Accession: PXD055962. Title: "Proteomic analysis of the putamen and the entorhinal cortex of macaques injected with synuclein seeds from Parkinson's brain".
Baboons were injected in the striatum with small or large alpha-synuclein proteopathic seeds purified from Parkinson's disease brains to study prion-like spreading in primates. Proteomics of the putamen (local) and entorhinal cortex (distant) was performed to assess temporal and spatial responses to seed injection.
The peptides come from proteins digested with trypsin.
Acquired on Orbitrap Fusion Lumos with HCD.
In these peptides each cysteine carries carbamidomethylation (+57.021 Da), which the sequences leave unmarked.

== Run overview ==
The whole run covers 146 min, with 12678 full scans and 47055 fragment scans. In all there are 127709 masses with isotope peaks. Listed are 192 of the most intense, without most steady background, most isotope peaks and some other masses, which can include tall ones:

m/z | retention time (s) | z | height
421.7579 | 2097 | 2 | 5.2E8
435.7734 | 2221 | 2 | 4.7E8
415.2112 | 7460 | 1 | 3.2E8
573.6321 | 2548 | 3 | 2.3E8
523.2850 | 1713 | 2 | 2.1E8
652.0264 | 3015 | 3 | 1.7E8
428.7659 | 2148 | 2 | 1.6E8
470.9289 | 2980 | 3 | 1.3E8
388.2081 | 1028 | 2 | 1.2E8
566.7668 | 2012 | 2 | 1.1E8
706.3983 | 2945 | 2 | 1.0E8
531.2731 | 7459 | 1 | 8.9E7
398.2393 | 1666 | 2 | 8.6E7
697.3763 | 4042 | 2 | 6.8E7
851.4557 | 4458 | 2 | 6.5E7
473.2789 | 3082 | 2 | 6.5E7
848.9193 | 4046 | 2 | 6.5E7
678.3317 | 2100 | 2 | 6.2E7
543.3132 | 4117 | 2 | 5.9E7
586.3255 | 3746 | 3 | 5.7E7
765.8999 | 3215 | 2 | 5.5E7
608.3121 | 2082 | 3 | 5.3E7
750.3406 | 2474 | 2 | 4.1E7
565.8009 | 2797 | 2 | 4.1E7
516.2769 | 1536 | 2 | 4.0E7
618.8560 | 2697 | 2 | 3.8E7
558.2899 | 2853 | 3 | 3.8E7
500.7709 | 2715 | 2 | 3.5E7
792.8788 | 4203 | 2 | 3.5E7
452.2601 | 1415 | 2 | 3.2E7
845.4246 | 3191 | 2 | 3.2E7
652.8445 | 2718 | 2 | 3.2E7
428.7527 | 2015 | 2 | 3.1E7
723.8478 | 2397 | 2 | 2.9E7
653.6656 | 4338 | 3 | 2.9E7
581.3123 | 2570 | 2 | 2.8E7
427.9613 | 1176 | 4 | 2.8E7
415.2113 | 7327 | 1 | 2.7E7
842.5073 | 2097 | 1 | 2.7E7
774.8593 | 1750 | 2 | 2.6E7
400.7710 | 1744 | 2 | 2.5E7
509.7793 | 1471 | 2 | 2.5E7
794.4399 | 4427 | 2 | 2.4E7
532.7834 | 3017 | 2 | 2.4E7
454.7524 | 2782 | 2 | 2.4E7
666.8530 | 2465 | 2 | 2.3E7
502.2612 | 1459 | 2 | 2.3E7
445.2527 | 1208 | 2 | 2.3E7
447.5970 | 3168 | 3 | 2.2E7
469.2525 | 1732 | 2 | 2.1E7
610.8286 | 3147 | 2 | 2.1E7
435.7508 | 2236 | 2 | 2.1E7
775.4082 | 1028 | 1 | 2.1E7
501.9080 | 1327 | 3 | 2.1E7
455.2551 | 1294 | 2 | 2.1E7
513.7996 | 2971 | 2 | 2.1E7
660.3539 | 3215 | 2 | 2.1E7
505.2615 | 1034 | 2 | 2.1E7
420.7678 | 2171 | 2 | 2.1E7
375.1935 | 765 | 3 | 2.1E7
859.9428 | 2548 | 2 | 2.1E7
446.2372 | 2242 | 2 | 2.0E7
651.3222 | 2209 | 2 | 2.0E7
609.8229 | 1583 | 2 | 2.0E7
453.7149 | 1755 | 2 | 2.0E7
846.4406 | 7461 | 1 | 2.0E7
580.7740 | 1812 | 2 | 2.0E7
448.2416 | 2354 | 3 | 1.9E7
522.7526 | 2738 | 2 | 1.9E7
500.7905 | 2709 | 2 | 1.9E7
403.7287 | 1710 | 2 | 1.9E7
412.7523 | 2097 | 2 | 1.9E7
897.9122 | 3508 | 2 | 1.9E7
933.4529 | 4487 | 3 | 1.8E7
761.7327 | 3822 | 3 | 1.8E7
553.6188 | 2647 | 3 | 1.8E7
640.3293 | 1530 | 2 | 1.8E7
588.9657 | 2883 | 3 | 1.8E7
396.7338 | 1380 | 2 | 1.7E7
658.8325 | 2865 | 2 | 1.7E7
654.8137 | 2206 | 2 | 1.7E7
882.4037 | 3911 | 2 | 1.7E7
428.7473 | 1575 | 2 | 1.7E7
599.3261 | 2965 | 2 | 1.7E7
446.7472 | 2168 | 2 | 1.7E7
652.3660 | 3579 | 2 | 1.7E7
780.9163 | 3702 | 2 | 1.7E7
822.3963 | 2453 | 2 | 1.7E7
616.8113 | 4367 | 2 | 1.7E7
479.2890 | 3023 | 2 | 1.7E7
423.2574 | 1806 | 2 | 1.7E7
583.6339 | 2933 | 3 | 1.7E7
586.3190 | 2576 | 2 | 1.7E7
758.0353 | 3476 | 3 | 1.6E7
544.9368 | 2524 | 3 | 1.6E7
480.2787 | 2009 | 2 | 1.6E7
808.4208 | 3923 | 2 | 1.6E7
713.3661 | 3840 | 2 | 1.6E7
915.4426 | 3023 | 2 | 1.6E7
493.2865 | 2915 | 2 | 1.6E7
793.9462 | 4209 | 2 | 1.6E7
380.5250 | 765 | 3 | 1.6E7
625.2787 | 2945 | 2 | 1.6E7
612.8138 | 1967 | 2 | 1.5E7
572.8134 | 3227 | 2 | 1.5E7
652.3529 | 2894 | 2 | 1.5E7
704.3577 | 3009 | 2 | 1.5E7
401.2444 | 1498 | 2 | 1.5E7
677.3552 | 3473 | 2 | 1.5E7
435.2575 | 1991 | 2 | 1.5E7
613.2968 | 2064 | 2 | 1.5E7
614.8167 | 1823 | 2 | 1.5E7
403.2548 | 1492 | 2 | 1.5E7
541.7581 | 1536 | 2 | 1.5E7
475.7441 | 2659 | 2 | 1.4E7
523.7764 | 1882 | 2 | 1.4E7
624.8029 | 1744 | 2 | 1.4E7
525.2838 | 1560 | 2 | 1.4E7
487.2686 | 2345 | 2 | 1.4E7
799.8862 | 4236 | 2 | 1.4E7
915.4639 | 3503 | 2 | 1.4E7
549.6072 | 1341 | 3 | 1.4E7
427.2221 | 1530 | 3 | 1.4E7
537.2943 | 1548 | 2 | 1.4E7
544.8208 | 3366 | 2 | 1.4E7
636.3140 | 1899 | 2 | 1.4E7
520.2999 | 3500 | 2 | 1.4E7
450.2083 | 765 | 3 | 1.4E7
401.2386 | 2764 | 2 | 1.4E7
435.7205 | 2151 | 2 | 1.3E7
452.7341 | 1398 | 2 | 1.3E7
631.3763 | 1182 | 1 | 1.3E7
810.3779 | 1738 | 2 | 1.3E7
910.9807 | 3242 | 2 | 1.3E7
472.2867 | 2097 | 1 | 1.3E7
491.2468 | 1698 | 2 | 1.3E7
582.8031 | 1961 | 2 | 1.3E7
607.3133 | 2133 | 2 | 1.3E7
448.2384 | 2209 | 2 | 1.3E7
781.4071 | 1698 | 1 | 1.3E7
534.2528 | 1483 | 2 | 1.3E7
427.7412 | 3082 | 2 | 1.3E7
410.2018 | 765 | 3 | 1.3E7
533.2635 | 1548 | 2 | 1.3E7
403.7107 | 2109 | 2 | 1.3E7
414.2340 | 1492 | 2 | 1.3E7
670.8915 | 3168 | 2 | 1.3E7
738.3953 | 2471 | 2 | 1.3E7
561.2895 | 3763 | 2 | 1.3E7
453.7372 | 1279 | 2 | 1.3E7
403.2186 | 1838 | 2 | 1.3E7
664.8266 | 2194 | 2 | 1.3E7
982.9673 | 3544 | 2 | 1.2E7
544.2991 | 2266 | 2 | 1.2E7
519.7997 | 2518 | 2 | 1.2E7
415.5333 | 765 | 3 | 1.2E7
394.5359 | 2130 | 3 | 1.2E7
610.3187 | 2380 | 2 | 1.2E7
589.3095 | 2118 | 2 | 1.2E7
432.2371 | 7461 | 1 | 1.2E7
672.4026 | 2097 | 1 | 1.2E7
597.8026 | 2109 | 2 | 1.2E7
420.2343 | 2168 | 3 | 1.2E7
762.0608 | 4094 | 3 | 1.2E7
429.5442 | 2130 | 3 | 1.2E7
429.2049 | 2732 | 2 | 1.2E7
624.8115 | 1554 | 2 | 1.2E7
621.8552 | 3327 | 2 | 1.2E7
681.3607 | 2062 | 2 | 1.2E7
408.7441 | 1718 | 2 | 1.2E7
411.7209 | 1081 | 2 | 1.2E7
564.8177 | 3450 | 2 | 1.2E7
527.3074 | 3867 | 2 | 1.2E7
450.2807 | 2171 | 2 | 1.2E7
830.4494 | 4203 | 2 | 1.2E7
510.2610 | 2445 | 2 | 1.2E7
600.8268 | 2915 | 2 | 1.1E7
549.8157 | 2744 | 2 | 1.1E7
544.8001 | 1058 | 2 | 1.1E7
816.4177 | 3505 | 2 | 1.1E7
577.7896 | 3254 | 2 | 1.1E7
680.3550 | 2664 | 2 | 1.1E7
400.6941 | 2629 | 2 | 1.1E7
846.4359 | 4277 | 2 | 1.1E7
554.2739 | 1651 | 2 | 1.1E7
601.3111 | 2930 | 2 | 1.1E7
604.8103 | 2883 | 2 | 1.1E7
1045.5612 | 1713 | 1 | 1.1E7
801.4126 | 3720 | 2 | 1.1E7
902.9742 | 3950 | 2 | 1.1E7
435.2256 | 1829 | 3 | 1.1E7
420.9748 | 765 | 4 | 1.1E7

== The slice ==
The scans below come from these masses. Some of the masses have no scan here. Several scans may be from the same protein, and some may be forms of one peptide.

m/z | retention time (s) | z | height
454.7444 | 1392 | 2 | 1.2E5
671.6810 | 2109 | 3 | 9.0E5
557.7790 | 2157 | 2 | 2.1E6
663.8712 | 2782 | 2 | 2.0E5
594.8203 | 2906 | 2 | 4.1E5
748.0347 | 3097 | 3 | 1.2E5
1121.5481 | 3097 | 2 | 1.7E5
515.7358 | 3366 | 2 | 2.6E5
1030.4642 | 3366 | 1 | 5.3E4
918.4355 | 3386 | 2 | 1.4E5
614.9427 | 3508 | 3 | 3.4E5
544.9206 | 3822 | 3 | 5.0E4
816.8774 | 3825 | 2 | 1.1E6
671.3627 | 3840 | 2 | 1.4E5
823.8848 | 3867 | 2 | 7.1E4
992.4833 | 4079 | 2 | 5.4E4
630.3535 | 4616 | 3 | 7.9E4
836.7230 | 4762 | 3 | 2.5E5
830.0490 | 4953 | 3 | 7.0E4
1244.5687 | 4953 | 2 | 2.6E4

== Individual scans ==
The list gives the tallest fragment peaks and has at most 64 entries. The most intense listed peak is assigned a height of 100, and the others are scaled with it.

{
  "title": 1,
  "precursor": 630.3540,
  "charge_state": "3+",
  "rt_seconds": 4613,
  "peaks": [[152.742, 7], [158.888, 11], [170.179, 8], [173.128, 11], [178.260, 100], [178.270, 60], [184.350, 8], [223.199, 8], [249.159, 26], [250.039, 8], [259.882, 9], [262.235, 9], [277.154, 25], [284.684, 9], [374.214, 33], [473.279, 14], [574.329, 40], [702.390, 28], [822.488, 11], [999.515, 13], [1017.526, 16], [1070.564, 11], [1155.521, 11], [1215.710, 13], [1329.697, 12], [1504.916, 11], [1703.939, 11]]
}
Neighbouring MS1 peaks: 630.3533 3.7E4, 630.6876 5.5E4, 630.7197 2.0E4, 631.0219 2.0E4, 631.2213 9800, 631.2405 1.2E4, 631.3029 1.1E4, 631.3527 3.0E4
Identified fragments:
y3+ +AQR: 374.214
y4+ +V: 473.279
y5+ +T: 574.329
y6+ +Q: 702.390
y9+ +TDV: 1017.526
y13+: 1329.697
b2+ +LY: 277.154
y9-H2O+: 999.515
y10-H2O+: 1070.564
a2+: 249.159
Proposed sequence: LYIGLAGLATDVQTVAQR
Confidence: fairly high, 90%
Source protein: Proteasome subunit beta (PSMB3, A0A096P574, Papio anubis)

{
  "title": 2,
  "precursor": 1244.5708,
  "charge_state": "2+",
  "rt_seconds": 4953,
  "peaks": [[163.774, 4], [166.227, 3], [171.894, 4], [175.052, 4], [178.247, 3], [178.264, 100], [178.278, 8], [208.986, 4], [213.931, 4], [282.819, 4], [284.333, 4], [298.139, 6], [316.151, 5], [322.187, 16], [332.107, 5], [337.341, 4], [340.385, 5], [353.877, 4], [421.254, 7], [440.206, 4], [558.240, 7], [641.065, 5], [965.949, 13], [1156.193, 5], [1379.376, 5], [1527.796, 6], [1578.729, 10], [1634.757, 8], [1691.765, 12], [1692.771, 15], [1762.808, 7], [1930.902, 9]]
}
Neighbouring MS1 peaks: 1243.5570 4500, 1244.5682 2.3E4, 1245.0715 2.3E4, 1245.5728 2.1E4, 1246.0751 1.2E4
Identified fragments:
y2+ +FR: 322.187
y3+ +V: 421.254
y14+: 1634.757
y15+ +G: 1691.765
y16+ +A: 1762.808
y18+ +PA: 1930.902
y18++: 965.949
b5+: 558.240
internal EPA: 298.139
internal LSD: 316.151
internal SDE: 332.107
y15+ 13C: 1692.771
Proposed sequence: (ac)-ALSDEPAAGGPEEEAEEETLVFR
Confidence: fairly high, 90%
Source protein: Tubulin-specific chaperone D (TBCD, A0A096NTQ7, Papio anubis)

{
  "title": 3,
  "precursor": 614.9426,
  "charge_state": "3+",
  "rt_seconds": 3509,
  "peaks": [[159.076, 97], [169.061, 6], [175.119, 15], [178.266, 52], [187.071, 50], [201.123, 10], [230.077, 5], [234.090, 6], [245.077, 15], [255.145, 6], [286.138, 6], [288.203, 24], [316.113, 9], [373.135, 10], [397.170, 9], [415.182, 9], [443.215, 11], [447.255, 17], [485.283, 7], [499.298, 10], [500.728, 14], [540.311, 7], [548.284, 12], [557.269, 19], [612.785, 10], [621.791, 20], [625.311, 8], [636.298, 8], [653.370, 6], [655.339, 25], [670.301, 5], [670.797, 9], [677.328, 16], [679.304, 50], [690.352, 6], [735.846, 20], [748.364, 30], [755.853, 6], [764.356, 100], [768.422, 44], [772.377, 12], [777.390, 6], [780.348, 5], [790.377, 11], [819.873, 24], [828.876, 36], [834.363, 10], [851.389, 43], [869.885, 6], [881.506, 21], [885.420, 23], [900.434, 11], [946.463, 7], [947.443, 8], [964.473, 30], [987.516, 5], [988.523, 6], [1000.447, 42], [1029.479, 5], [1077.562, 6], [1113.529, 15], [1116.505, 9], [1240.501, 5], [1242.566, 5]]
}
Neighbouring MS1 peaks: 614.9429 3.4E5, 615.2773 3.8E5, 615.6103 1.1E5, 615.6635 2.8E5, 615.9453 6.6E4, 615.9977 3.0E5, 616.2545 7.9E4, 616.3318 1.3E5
Identified fragments:
y1+ +R: 175.119
y2+ +L: 288.203
y4+ +ME: 548.284
y5+ +E: 677.328
y6+ +A: 748.364
y7+ +H: 885.420
y7++: 443.215
y8+ +D: 1000.447
y8++: 500.728
y9+ +I: 1113.529
y9++: 557.269
y10+ +E: 1242.566
y10++: 621.791
y11++ +D: 679.304
y12++ +L: 735.846
y13++ +G: 764.356
y14++ +E: 828.876
b2+ +DA: 187.071
b3+ +E: 316.113
b4+ +G: 373.135
y10-H2O++: 612.785
y11-H2O++: 670.301
y11-NH3++: 670.797
y14-H2O++: 819.873
b2-H2O+: 169.061
a2+: 159.076
internal DE: 245.077
internal GLD: 286.138
internal EGLD: 415.182
Proposed sequence: DAEGLDEIDHAEMELR
Confidence: high, 99%
Source protein: Calcium-transporting ATPase (ATP2B4, A0A096MSR2, Papio anubis)
Further peaks fit a co-eluting peptide: DLKPSNLLINTTCDLK/3 at m/z 615.66, with y5+ 636.298, b6+ 655.339, b7+ 768.422, y7+ 851.389, b8+ 881.506, y8+ 964.473, y9+ 1077.562

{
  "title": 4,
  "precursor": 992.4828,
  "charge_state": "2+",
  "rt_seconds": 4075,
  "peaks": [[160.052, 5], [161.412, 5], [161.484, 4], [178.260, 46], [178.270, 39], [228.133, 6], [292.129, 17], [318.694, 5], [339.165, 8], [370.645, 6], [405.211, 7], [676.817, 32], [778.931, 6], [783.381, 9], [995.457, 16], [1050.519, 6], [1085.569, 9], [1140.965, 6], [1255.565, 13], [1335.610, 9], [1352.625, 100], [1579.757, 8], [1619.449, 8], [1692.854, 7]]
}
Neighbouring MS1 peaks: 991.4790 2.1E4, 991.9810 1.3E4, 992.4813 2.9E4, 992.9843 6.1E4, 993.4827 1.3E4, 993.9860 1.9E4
Identified fragments:
y6+: 783.381
y8+ +PD: 995.457
y10+ +PY: 1255.565
y11+ +P: 1352.625
y11++: 676.817
y13+ +NL: 1579.757
y14+ +L: 1692.854
b2+ +YQ: 292.129
b3+ +L: 405.211
y11-NH3+: 1335.610
internal LN: 228.133
Proposed sequence: YQLNLPPYPDTACIYR
Confidence: fairly high, 90%
Source protein: NAD(P)H-hydrate epimerase (APOA1BP, A0A096MYU1, Papio anubis)

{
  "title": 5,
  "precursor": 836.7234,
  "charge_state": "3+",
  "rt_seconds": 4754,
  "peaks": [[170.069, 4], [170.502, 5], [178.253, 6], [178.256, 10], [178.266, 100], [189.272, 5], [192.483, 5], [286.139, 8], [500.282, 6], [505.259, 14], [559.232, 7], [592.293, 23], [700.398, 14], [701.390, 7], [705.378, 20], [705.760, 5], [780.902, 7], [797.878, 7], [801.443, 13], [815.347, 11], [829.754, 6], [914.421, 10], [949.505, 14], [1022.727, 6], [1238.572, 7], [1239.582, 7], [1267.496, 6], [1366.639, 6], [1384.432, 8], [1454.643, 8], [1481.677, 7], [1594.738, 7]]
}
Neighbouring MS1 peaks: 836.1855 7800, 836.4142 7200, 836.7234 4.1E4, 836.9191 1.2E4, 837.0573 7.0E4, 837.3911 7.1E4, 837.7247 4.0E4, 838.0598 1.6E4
Identified fragments: none
Proposed sequence: unknown

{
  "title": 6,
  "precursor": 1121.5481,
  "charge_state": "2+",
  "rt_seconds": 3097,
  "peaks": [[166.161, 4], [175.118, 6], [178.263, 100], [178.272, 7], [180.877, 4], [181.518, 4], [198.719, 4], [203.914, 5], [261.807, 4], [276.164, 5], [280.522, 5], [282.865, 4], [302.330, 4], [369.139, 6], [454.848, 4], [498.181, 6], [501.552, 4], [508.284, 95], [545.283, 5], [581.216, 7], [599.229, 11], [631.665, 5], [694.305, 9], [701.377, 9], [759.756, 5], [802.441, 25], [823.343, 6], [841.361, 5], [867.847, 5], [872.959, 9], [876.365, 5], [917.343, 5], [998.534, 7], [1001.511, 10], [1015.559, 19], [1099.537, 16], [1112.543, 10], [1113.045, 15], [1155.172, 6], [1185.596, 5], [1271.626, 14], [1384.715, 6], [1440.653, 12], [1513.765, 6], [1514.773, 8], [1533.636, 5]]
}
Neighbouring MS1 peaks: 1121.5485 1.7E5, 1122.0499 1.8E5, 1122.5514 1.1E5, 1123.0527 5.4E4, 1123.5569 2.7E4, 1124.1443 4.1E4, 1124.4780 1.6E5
Identified fragments:
y1+ +R: 175.118
y2+ +T: 276.164
y7+: 802.441
y9+ +GR: 1015.559
y13++: 701.377
y16++ +TLE: 872.959
y19++ +GAE: 1001.511
b4+: 369.139
b5+ +E: 498.181
b6+ +T: 599.229
b8+ +LE: 841.361
b14+: 1440.653
y9-NH3+: 998.534
y12-NH3+: 1271.626
y13-NH3+: 1384.715
y14-NH3+: 1513.765
b6-H2O+: 581.216
b7-H2O+: 694.305
b8-H2O+: 823.343
prec-H2O++: 1112.543
prec-H2O++ 13C: 1113.045
y14-NH3+ 13C: 1514.773
Proposed sequence: (pyro)-QEGAETLELSADGRPVTTQTR
Confidence: fairly high, 90%
Source protein: Vesicular glutamate transporter 1 (SLC17A7, A0A0A0MUK5, Papio anubis)

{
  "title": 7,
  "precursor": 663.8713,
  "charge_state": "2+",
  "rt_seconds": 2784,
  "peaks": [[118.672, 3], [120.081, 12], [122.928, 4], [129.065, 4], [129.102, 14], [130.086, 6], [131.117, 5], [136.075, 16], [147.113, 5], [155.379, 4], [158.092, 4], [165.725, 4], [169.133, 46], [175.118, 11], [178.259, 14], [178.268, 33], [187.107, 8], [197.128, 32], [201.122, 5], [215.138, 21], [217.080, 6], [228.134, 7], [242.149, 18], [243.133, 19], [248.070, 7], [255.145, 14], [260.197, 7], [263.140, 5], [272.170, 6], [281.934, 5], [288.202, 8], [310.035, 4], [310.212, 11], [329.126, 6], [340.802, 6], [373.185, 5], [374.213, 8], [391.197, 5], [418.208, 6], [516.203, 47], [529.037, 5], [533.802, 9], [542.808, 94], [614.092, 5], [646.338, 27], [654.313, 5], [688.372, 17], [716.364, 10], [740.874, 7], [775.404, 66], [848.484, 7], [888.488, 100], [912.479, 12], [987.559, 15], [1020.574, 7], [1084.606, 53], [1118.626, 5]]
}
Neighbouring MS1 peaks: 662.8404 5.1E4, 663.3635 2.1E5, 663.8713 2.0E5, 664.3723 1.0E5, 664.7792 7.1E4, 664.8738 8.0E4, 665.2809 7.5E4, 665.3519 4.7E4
Identified fragments:
y1+ +R: 175.118
y3+ +AQ: 374.213
y6+ +SNL: 688.372
y7+ +S: 775.404
y8+ +L: 888.488
y9+ +V: 987.559
y10+ +P: 1084.606
y10++: 542.808
b2+ +LE: 243.133
y1-NH3+: 158.092
y10-H2O++: 533.802
a2+: 215.138
internal PV-CO: 169.133
internal PV: 197.128
internal LS: 201.122
internal NL: 228.134
internal PVL: 310.212
Proposed sequence: LEPVLSSNLAQR
Confidence: high, 99%
Source protein: Ribosomal protein S6 kinase (RPS6KA2, A0A2I3LMZ3, Papio anubis)

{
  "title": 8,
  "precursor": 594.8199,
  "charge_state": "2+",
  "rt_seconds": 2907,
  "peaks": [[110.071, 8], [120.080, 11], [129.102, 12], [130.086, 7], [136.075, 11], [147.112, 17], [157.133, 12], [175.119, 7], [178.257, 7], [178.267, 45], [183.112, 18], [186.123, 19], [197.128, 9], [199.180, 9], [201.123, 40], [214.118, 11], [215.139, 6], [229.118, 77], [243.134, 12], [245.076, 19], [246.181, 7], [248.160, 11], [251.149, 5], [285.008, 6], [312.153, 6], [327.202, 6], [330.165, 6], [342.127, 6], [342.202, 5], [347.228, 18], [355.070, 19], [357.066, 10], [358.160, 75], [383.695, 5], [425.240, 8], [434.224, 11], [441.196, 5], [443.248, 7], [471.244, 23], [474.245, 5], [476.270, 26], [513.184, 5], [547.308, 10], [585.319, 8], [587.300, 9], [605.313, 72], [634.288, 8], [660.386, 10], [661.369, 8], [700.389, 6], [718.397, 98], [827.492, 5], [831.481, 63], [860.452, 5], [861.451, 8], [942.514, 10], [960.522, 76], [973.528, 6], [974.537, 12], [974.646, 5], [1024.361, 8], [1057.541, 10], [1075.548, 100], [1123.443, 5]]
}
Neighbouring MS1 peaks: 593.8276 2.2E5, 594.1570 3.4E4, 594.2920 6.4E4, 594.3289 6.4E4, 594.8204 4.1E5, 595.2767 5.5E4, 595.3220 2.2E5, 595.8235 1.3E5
Identified fragments:
y1+ +K: 147.112
y2+ +V: 246.181
y3+ +T: 347.228
y4+ +E: 476.270
y5+ +E: 605.313
y6+ +I: 718.397
y7+ +L: 831.481
y8+ +E: 960.522
y9+ +D: 1075.548
b2+ +ID: 229.118
b3+ +E: 358.160
b4+ +L: 471.244
y1-H2O+: 129.102
y1-NH3+: 130.086
y5-H2O+: 587.300
y6-H2O+: 700.389
y8-H2O+: 942.514
y9-H2O+: 1057.541
a2+: 201.123
a3+: 330.165
a4+: 443.248
internal EL-CO: 215.139
internal EL: 243.134
internal DE: 245.076
Proposed sequence: IDELIEETVK
Confidence: high, 99%
Source protein: Calcium-dependent secretion activator 1 (A0A2I3MN36, Papio anubis)

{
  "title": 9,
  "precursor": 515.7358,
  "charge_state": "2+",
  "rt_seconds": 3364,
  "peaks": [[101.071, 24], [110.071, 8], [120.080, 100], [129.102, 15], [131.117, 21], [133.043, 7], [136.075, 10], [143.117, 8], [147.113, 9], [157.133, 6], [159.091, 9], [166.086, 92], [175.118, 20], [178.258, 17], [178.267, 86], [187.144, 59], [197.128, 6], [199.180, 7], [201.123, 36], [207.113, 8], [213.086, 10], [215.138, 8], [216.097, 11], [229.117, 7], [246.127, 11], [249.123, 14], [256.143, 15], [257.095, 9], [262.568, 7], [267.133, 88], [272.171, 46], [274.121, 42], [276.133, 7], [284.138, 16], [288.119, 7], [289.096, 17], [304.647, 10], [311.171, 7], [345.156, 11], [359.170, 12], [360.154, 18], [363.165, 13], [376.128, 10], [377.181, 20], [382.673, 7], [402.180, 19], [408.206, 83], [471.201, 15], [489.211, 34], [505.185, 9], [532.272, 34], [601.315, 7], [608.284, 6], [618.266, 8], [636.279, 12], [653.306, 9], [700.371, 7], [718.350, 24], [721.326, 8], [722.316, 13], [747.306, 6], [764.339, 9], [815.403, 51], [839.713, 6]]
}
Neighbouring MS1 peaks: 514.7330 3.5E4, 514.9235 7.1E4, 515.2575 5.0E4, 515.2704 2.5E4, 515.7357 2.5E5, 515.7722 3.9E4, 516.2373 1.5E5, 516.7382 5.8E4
Identified fragments:
y1+ +F: 166.086
y2+ +T: 267.133
b2+ +LC: 274.121
b3+ +Q: 402.180
b4+ +S: 489.211
b5+ +F: 636.279
b6+ +Q: 764.339
y2-H2O+: 249.123
y3-H2O+: 377.181
b4-H2O+: 471.201
b5-H2O+: 618.266
b6-NH3+: 747.306
a2+: 246.127
a5+: 608.284
internal QSF-H2O: 345.156
internal QSF: 363.165
internal CQS: 376.128
Q immonium: 101.071
F immonium: 120.080
C(cam) immonium: 133.043
Proposed sequence: LCQSFQTF
Confidence: high, 99%
Source protein: Cytochrome b-c1 complex subunit 1, mitochondrial (UQCRC1, A0A096MPR9, Papio anubis)

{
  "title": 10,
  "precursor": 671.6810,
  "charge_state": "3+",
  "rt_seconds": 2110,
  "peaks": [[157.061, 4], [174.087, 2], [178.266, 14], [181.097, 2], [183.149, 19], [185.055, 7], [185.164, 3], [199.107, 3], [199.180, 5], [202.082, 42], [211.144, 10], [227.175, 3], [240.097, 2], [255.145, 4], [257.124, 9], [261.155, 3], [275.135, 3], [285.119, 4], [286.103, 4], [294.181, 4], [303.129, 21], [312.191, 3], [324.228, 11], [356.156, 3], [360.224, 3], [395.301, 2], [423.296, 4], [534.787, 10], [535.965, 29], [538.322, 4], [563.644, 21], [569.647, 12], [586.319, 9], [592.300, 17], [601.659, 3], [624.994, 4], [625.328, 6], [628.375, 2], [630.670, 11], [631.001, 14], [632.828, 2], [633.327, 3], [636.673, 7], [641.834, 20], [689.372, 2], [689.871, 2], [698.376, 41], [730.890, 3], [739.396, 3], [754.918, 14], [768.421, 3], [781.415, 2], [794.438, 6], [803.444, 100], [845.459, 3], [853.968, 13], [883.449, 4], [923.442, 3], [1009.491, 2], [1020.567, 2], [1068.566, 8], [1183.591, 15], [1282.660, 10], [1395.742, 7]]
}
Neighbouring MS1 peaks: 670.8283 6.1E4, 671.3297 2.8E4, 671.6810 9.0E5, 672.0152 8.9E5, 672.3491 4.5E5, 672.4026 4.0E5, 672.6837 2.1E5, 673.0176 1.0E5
Identified fragments: none
Proposed sequence: no reliable match

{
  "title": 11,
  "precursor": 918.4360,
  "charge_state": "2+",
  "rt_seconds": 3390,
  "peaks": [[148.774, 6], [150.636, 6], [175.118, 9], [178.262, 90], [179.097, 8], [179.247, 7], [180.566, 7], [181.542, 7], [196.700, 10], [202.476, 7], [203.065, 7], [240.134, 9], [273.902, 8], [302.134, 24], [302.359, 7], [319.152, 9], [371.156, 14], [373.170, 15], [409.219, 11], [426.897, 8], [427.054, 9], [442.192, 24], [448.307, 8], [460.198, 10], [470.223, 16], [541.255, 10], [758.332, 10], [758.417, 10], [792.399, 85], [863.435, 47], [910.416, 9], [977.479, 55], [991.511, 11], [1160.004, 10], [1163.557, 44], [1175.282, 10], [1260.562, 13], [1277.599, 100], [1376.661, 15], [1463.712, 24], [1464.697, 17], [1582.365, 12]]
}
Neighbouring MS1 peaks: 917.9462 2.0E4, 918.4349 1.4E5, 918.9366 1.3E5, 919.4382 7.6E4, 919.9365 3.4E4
Identified fragments:
y1+ +R: 175.118
y3+ +FS: 409.219
y7+: 792.399
y8+ +A: 863.435
y9+ +N: 977.479
y10+ +W: 1163.557
y11+ +N: 1277.599
y12+ +V: 1376.661
y13+ +S: 1463.712
b2+ +SD: 203.065
b3+ +V: 302.134
b4+ +A: 373.170
b5+ +S: 460.198
y11-NH3+: 1260.562
b5-H2O+: 442.192
b6-H2O+: 541.255
Proposed sequence: SDVASVNWNAPSQAFSR
Confidence: high, 99%
Source protein: Tubulin-specific chaperone D (TBCD, A0A096NTQ7, Papio anubis)

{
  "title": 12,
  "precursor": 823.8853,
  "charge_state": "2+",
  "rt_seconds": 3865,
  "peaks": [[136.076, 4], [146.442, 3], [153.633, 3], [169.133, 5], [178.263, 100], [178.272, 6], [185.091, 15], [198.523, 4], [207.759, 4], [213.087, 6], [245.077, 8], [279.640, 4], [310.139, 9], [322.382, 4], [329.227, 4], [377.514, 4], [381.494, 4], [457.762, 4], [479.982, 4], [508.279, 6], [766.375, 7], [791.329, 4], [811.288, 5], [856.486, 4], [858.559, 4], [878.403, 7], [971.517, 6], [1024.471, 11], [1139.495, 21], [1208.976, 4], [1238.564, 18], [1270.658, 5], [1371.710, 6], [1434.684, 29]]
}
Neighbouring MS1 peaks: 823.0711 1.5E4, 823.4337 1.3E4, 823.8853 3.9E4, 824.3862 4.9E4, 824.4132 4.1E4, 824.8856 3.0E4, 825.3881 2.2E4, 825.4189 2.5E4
Identified fragments:
y8+: 1024.471
y9+ +D: 1139.495
y10+ +V: 1238.564
y12+ +PV: 1434.684
y13++ +P: 766.375
b2+ +DP: 213.087
b3+ +P: 310.139
b5+ +VV: 508.279
a2+: 185.091
Proposed sequence: DPPVVDCTCFGLPR(me)
Confidence: very low, 30%
Other possibilities: DPPVVD(me)CTCFGLPR - very low, 5%
Positional isomers that this scan does not fully resolve.
Source protein: Vesicular glutamate transporter 1 (SLC17A7, A0A0A0MUK5, Papio anubis), if the peptide is right

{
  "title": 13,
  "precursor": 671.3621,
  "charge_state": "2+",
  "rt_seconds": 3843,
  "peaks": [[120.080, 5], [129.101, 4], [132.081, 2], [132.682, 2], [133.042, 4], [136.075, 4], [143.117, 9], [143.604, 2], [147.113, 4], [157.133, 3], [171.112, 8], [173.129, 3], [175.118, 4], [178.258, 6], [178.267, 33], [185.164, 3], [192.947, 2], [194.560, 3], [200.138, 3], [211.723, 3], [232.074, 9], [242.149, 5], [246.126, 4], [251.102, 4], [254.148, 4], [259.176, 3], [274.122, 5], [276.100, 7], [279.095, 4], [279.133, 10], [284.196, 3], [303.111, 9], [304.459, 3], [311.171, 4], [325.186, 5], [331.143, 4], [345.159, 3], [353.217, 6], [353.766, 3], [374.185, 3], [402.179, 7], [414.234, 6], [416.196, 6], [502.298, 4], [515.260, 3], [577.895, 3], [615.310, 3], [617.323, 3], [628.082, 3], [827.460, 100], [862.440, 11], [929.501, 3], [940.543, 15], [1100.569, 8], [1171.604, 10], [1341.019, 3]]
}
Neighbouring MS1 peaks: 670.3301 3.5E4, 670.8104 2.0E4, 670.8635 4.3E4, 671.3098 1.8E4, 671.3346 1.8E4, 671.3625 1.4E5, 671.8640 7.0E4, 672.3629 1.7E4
Identified fragments:
y1+ +R: 175.118
y4+ +DVL: 502.298
y5+ +D: 617.323
y7+ +PI: 827.460
y7++: 414.234
y8+ +L: 940.543
y9+ +C: 1100.569
y10+ +A: 1171.604
b2+ +VA: 171.112
b3+ +A: 242.149
b4+ +C: 402.179
b5+ +L: 515.260
a2+: 143.117
a4+: 374.185
internal AC: 232.074
internal CL-CO: 246.126
internal CL: 274.122
internal AAC: 303.111
internal ACL: 345.159
internal AACL: 416.196
C(cam) immonium: 133.042
Proposed sequence: VAACLPIDDVLR
Confidence: high, 99%
Source protein: Protein cereblon (CRBN, A0A096N095, Papio anubis)

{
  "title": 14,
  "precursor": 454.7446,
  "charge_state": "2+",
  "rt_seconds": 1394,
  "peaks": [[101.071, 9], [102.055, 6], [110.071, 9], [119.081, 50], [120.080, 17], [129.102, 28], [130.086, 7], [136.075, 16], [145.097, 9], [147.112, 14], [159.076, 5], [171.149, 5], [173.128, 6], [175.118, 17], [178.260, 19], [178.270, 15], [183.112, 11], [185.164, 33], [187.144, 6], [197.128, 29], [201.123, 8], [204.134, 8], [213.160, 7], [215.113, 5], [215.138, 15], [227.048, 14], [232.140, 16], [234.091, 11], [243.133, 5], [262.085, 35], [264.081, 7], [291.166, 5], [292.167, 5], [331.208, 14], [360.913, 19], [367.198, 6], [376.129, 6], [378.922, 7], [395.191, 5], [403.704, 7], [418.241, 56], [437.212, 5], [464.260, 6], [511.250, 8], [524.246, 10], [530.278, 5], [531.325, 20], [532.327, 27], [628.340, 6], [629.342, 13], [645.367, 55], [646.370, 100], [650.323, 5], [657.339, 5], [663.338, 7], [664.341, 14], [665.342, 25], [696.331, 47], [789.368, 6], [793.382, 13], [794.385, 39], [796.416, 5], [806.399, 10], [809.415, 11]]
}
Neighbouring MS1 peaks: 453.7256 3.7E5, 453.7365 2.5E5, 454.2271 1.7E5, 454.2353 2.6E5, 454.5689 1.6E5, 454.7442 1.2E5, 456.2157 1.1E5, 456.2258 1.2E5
Identified fragments:
y1+ +K: 147.112
y2+ +G: 204.134
y3+ +Y: 367.198
y5+ +GS: 511.250
y7+ +GQ: 696.331
y8+ +L: 809.415
b2+ +VL: 213.160
y1-H2O+: 129.102
y1-NH3+: 130.086
a2+: 185.164
Q immonium: 101.071
Y immonium: 136.075
Proposed sequence: VLGQGSYGK
Confidence: high, 99%
Source protein: Ribosomal protein S6 kinase (RPS6KA2, A0A2I3LMZ3, Papio anubis)
Further peaks fit a co-eluting peptide: TCNISVGR/2 at m/z 453.73, with y1+ 175.118, y2+ 232.140, b2+ 262.085, y3+ 331.208, b3+ 376.129, y4+ 418.241, y5+ 531.325, y6+ 645.367

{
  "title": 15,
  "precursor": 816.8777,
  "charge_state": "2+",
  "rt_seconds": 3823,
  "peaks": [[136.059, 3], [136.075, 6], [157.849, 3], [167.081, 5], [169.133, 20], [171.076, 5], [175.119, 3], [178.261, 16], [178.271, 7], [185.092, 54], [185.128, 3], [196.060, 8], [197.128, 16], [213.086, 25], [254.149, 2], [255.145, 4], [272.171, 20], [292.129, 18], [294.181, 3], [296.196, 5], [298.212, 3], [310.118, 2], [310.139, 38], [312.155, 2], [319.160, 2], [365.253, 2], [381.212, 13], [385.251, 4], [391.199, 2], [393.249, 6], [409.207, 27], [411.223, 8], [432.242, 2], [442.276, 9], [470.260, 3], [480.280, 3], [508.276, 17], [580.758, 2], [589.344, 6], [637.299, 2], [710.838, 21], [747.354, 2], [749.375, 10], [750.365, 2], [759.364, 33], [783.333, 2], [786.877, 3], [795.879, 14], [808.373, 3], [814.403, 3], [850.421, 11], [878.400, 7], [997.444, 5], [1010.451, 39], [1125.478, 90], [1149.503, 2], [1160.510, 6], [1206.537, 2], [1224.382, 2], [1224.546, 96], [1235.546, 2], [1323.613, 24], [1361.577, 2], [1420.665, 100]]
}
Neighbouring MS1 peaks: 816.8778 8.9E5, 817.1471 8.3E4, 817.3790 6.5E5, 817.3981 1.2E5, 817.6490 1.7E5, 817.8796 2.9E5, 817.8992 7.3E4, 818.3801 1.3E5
Identified fragments:
y1+ +R: 175.119
y2+ +P: 272.171
y3+ +L: 385.251
y4+ +G: 442.276
y5+ +F: 589.344
y6+ +C: 749.375
y7+ +T: 850.421
y8+ +C: 1010.451
y9+ +D: 1125.478
y10+ +V: 1224.546
y11+ +V: 1323.613
y12+ +P: 1420.665
y12++: 710.838
y13++ +P: 759.364
b2+ +DP: 213.086
b3+ +P: 310.139
b4+ +V: 409.207
b5+ +V: 508.276
b7+ +DC: 783.333
b12+: 1361.577
y2-NH3+: 255.145
y10-H2O+: 1206.537
y13-H2O++: 750.365
b3-H2O+: 292.129
b4-H2O+: 391.199
a2+: 185.092
a4+: 381.212
a5+: 480.280
internal PV-CO: 169.133
internal PV: 197.128
internal PPV: 294.181
internal PVV: 296.196
internal PPVV: 393.249
internal PVVD: 411.223
Proposed sequence: DPPVVDCTCFGLPR
Confidence: high, 99%
Source protein: Vesicular glutamate transporter 1 (SLC17A7, A0A0A0MUK5, Papio anubis)

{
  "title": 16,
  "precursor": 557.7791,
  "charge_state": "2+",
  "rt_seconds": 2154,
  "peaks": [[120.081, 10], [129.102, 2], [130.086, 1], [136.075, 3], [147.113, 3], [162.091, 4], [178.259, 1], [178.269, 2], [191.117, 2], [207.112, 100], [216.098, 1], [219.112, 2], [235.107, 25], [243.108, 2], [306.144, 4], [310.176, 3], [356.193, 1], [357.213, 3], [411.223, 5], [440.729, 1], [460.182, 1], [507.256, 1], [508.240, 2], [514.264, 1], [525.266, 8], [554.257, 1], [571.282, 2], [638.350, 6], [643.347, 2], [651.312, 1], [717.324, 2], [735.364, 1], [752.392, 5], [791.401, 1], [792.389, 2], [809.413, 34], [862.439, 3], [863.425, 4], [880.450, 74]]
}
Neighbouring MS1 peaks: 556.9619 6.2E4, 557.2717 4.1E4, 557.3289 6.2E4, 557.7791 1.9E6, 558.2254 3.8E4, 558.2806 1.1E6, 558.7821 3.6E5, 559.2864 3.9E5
Identified fragments:
y1+ +K: 147.113
y2+ +Y: 310.176
y3+ +T: 411.223
y4+ +N: 525.266
y5+ +L: 638.350
y6+ +N: 752.392
y7+ +G: 809.413
y8+ +A: 880.450
y8++: 440.729
y9++ +F: 514.264
b2+ +SF: 235.107
b3+ +A: 306.144
y1-H2O+: 129.102
y1-NH3+: 130.086
y4-H2O+: 507.256
y4-NH3+: 508.240
y6-NH3+: 735.364
y7-H2O+: 791.401
y7-NH3+: 792.389
y8-H2O+: 862.439
y8-NH3+: 863.425
b5-NH3+: 460.182
a2+: 207.112
internal FA-CO: 191.117
internal NT: 216.098
internal FA: 219.112
internal AGN: 243.108
internal AGNL: 356.193
F immonium: 120.081
Y immonium: 136.075
Proposed sequence: SFAGNLNTYK
Confidence: high, 99%
Source protein: ATP-dependent 6-phosphofructokinase (PFKP, A0A8I5MY08, Papio anubis)

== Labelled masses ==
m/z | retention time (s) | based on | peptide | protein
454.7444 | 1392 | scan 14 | VLGQGSYGK | RPS6KA2
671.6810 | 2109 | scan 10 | unassigned | -
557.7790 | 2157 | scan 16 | SFAGNLNTYK | PFKP
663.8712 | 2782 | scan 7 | LEPVLSSNLAQR | RPS6KA2
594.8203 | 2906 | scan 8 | IDELIEETVK | Calcium-dependent secretion activator 1 (A0A2I3MN36)
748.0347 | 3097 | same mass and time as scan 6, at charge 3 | (pyro)-QEGAETLELSADGRPVTTQTR | SLC17A7
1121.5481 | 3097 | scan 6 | (pyro)-QEGAETLELSADGRPVTTQTR | SLC17A7
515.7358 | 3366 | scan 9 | LCQSFQTF | UQCRC1
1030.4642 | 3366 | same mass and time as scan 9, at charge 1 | LCQSFQTF | UQCRC1
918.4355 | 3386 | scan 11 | SDVASVNWNAPSQAFSR | TBCD
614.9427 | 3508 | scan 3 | DAEGLDEIDHAEMELR | ATP2B4
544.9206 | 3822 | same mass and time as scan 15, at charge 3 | DPPVVDCTCFGLPR | SLC17A7
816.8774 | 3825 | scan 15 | DPPVVDCTCFGLPR | SLC17A7
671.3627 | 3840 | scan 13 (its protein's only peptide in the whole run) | VAACLPIDDVLR | CRBN (rests on one peptide)
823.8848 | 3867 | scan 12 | DPPVVDCTCFGLPR(me) (only a guess) | SLC17A7, if the peptide is right
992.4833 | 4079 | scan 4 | YQLNLPPYPDTACIYR | APOA1BP
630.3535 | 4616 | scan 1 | LYIGLAGLATDVQTVAQR | PSMB3
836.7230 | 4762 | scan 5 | unassigned | -
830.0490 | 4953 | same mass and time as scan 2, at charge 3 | (ac)-ALSDEPAAGGPEEEAEEETLVFR | TBCD
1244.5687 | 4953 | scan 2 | (ac)-ALSDEPAAGGPEEEAEEETLVFR | TBCD

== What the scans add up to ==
- Scans 2 and 11: 2 peptides of Tubulin-specific chaperone D (TBCD, A0A096NTQ7, Papio anubis). These scans cover residues 2-24 and 952-968 of its 1255 residues.
- Scans 6 and 15: 2 peptides of Vesicular glutamate transporter 1 (SLC17A7, A0A0A0MUK5, Papio anubis). These scans cover residues 27-61 of its 560 residues. Scan 12 may belong here too.
- Scans 7 and 14: 2 peptides of Ribosomal protein S6 kinase (RPS6KA2, A0A2I3LMZ3, Papio anubis). These scans cover residues 85-93 and 719-730 of its 741 residues.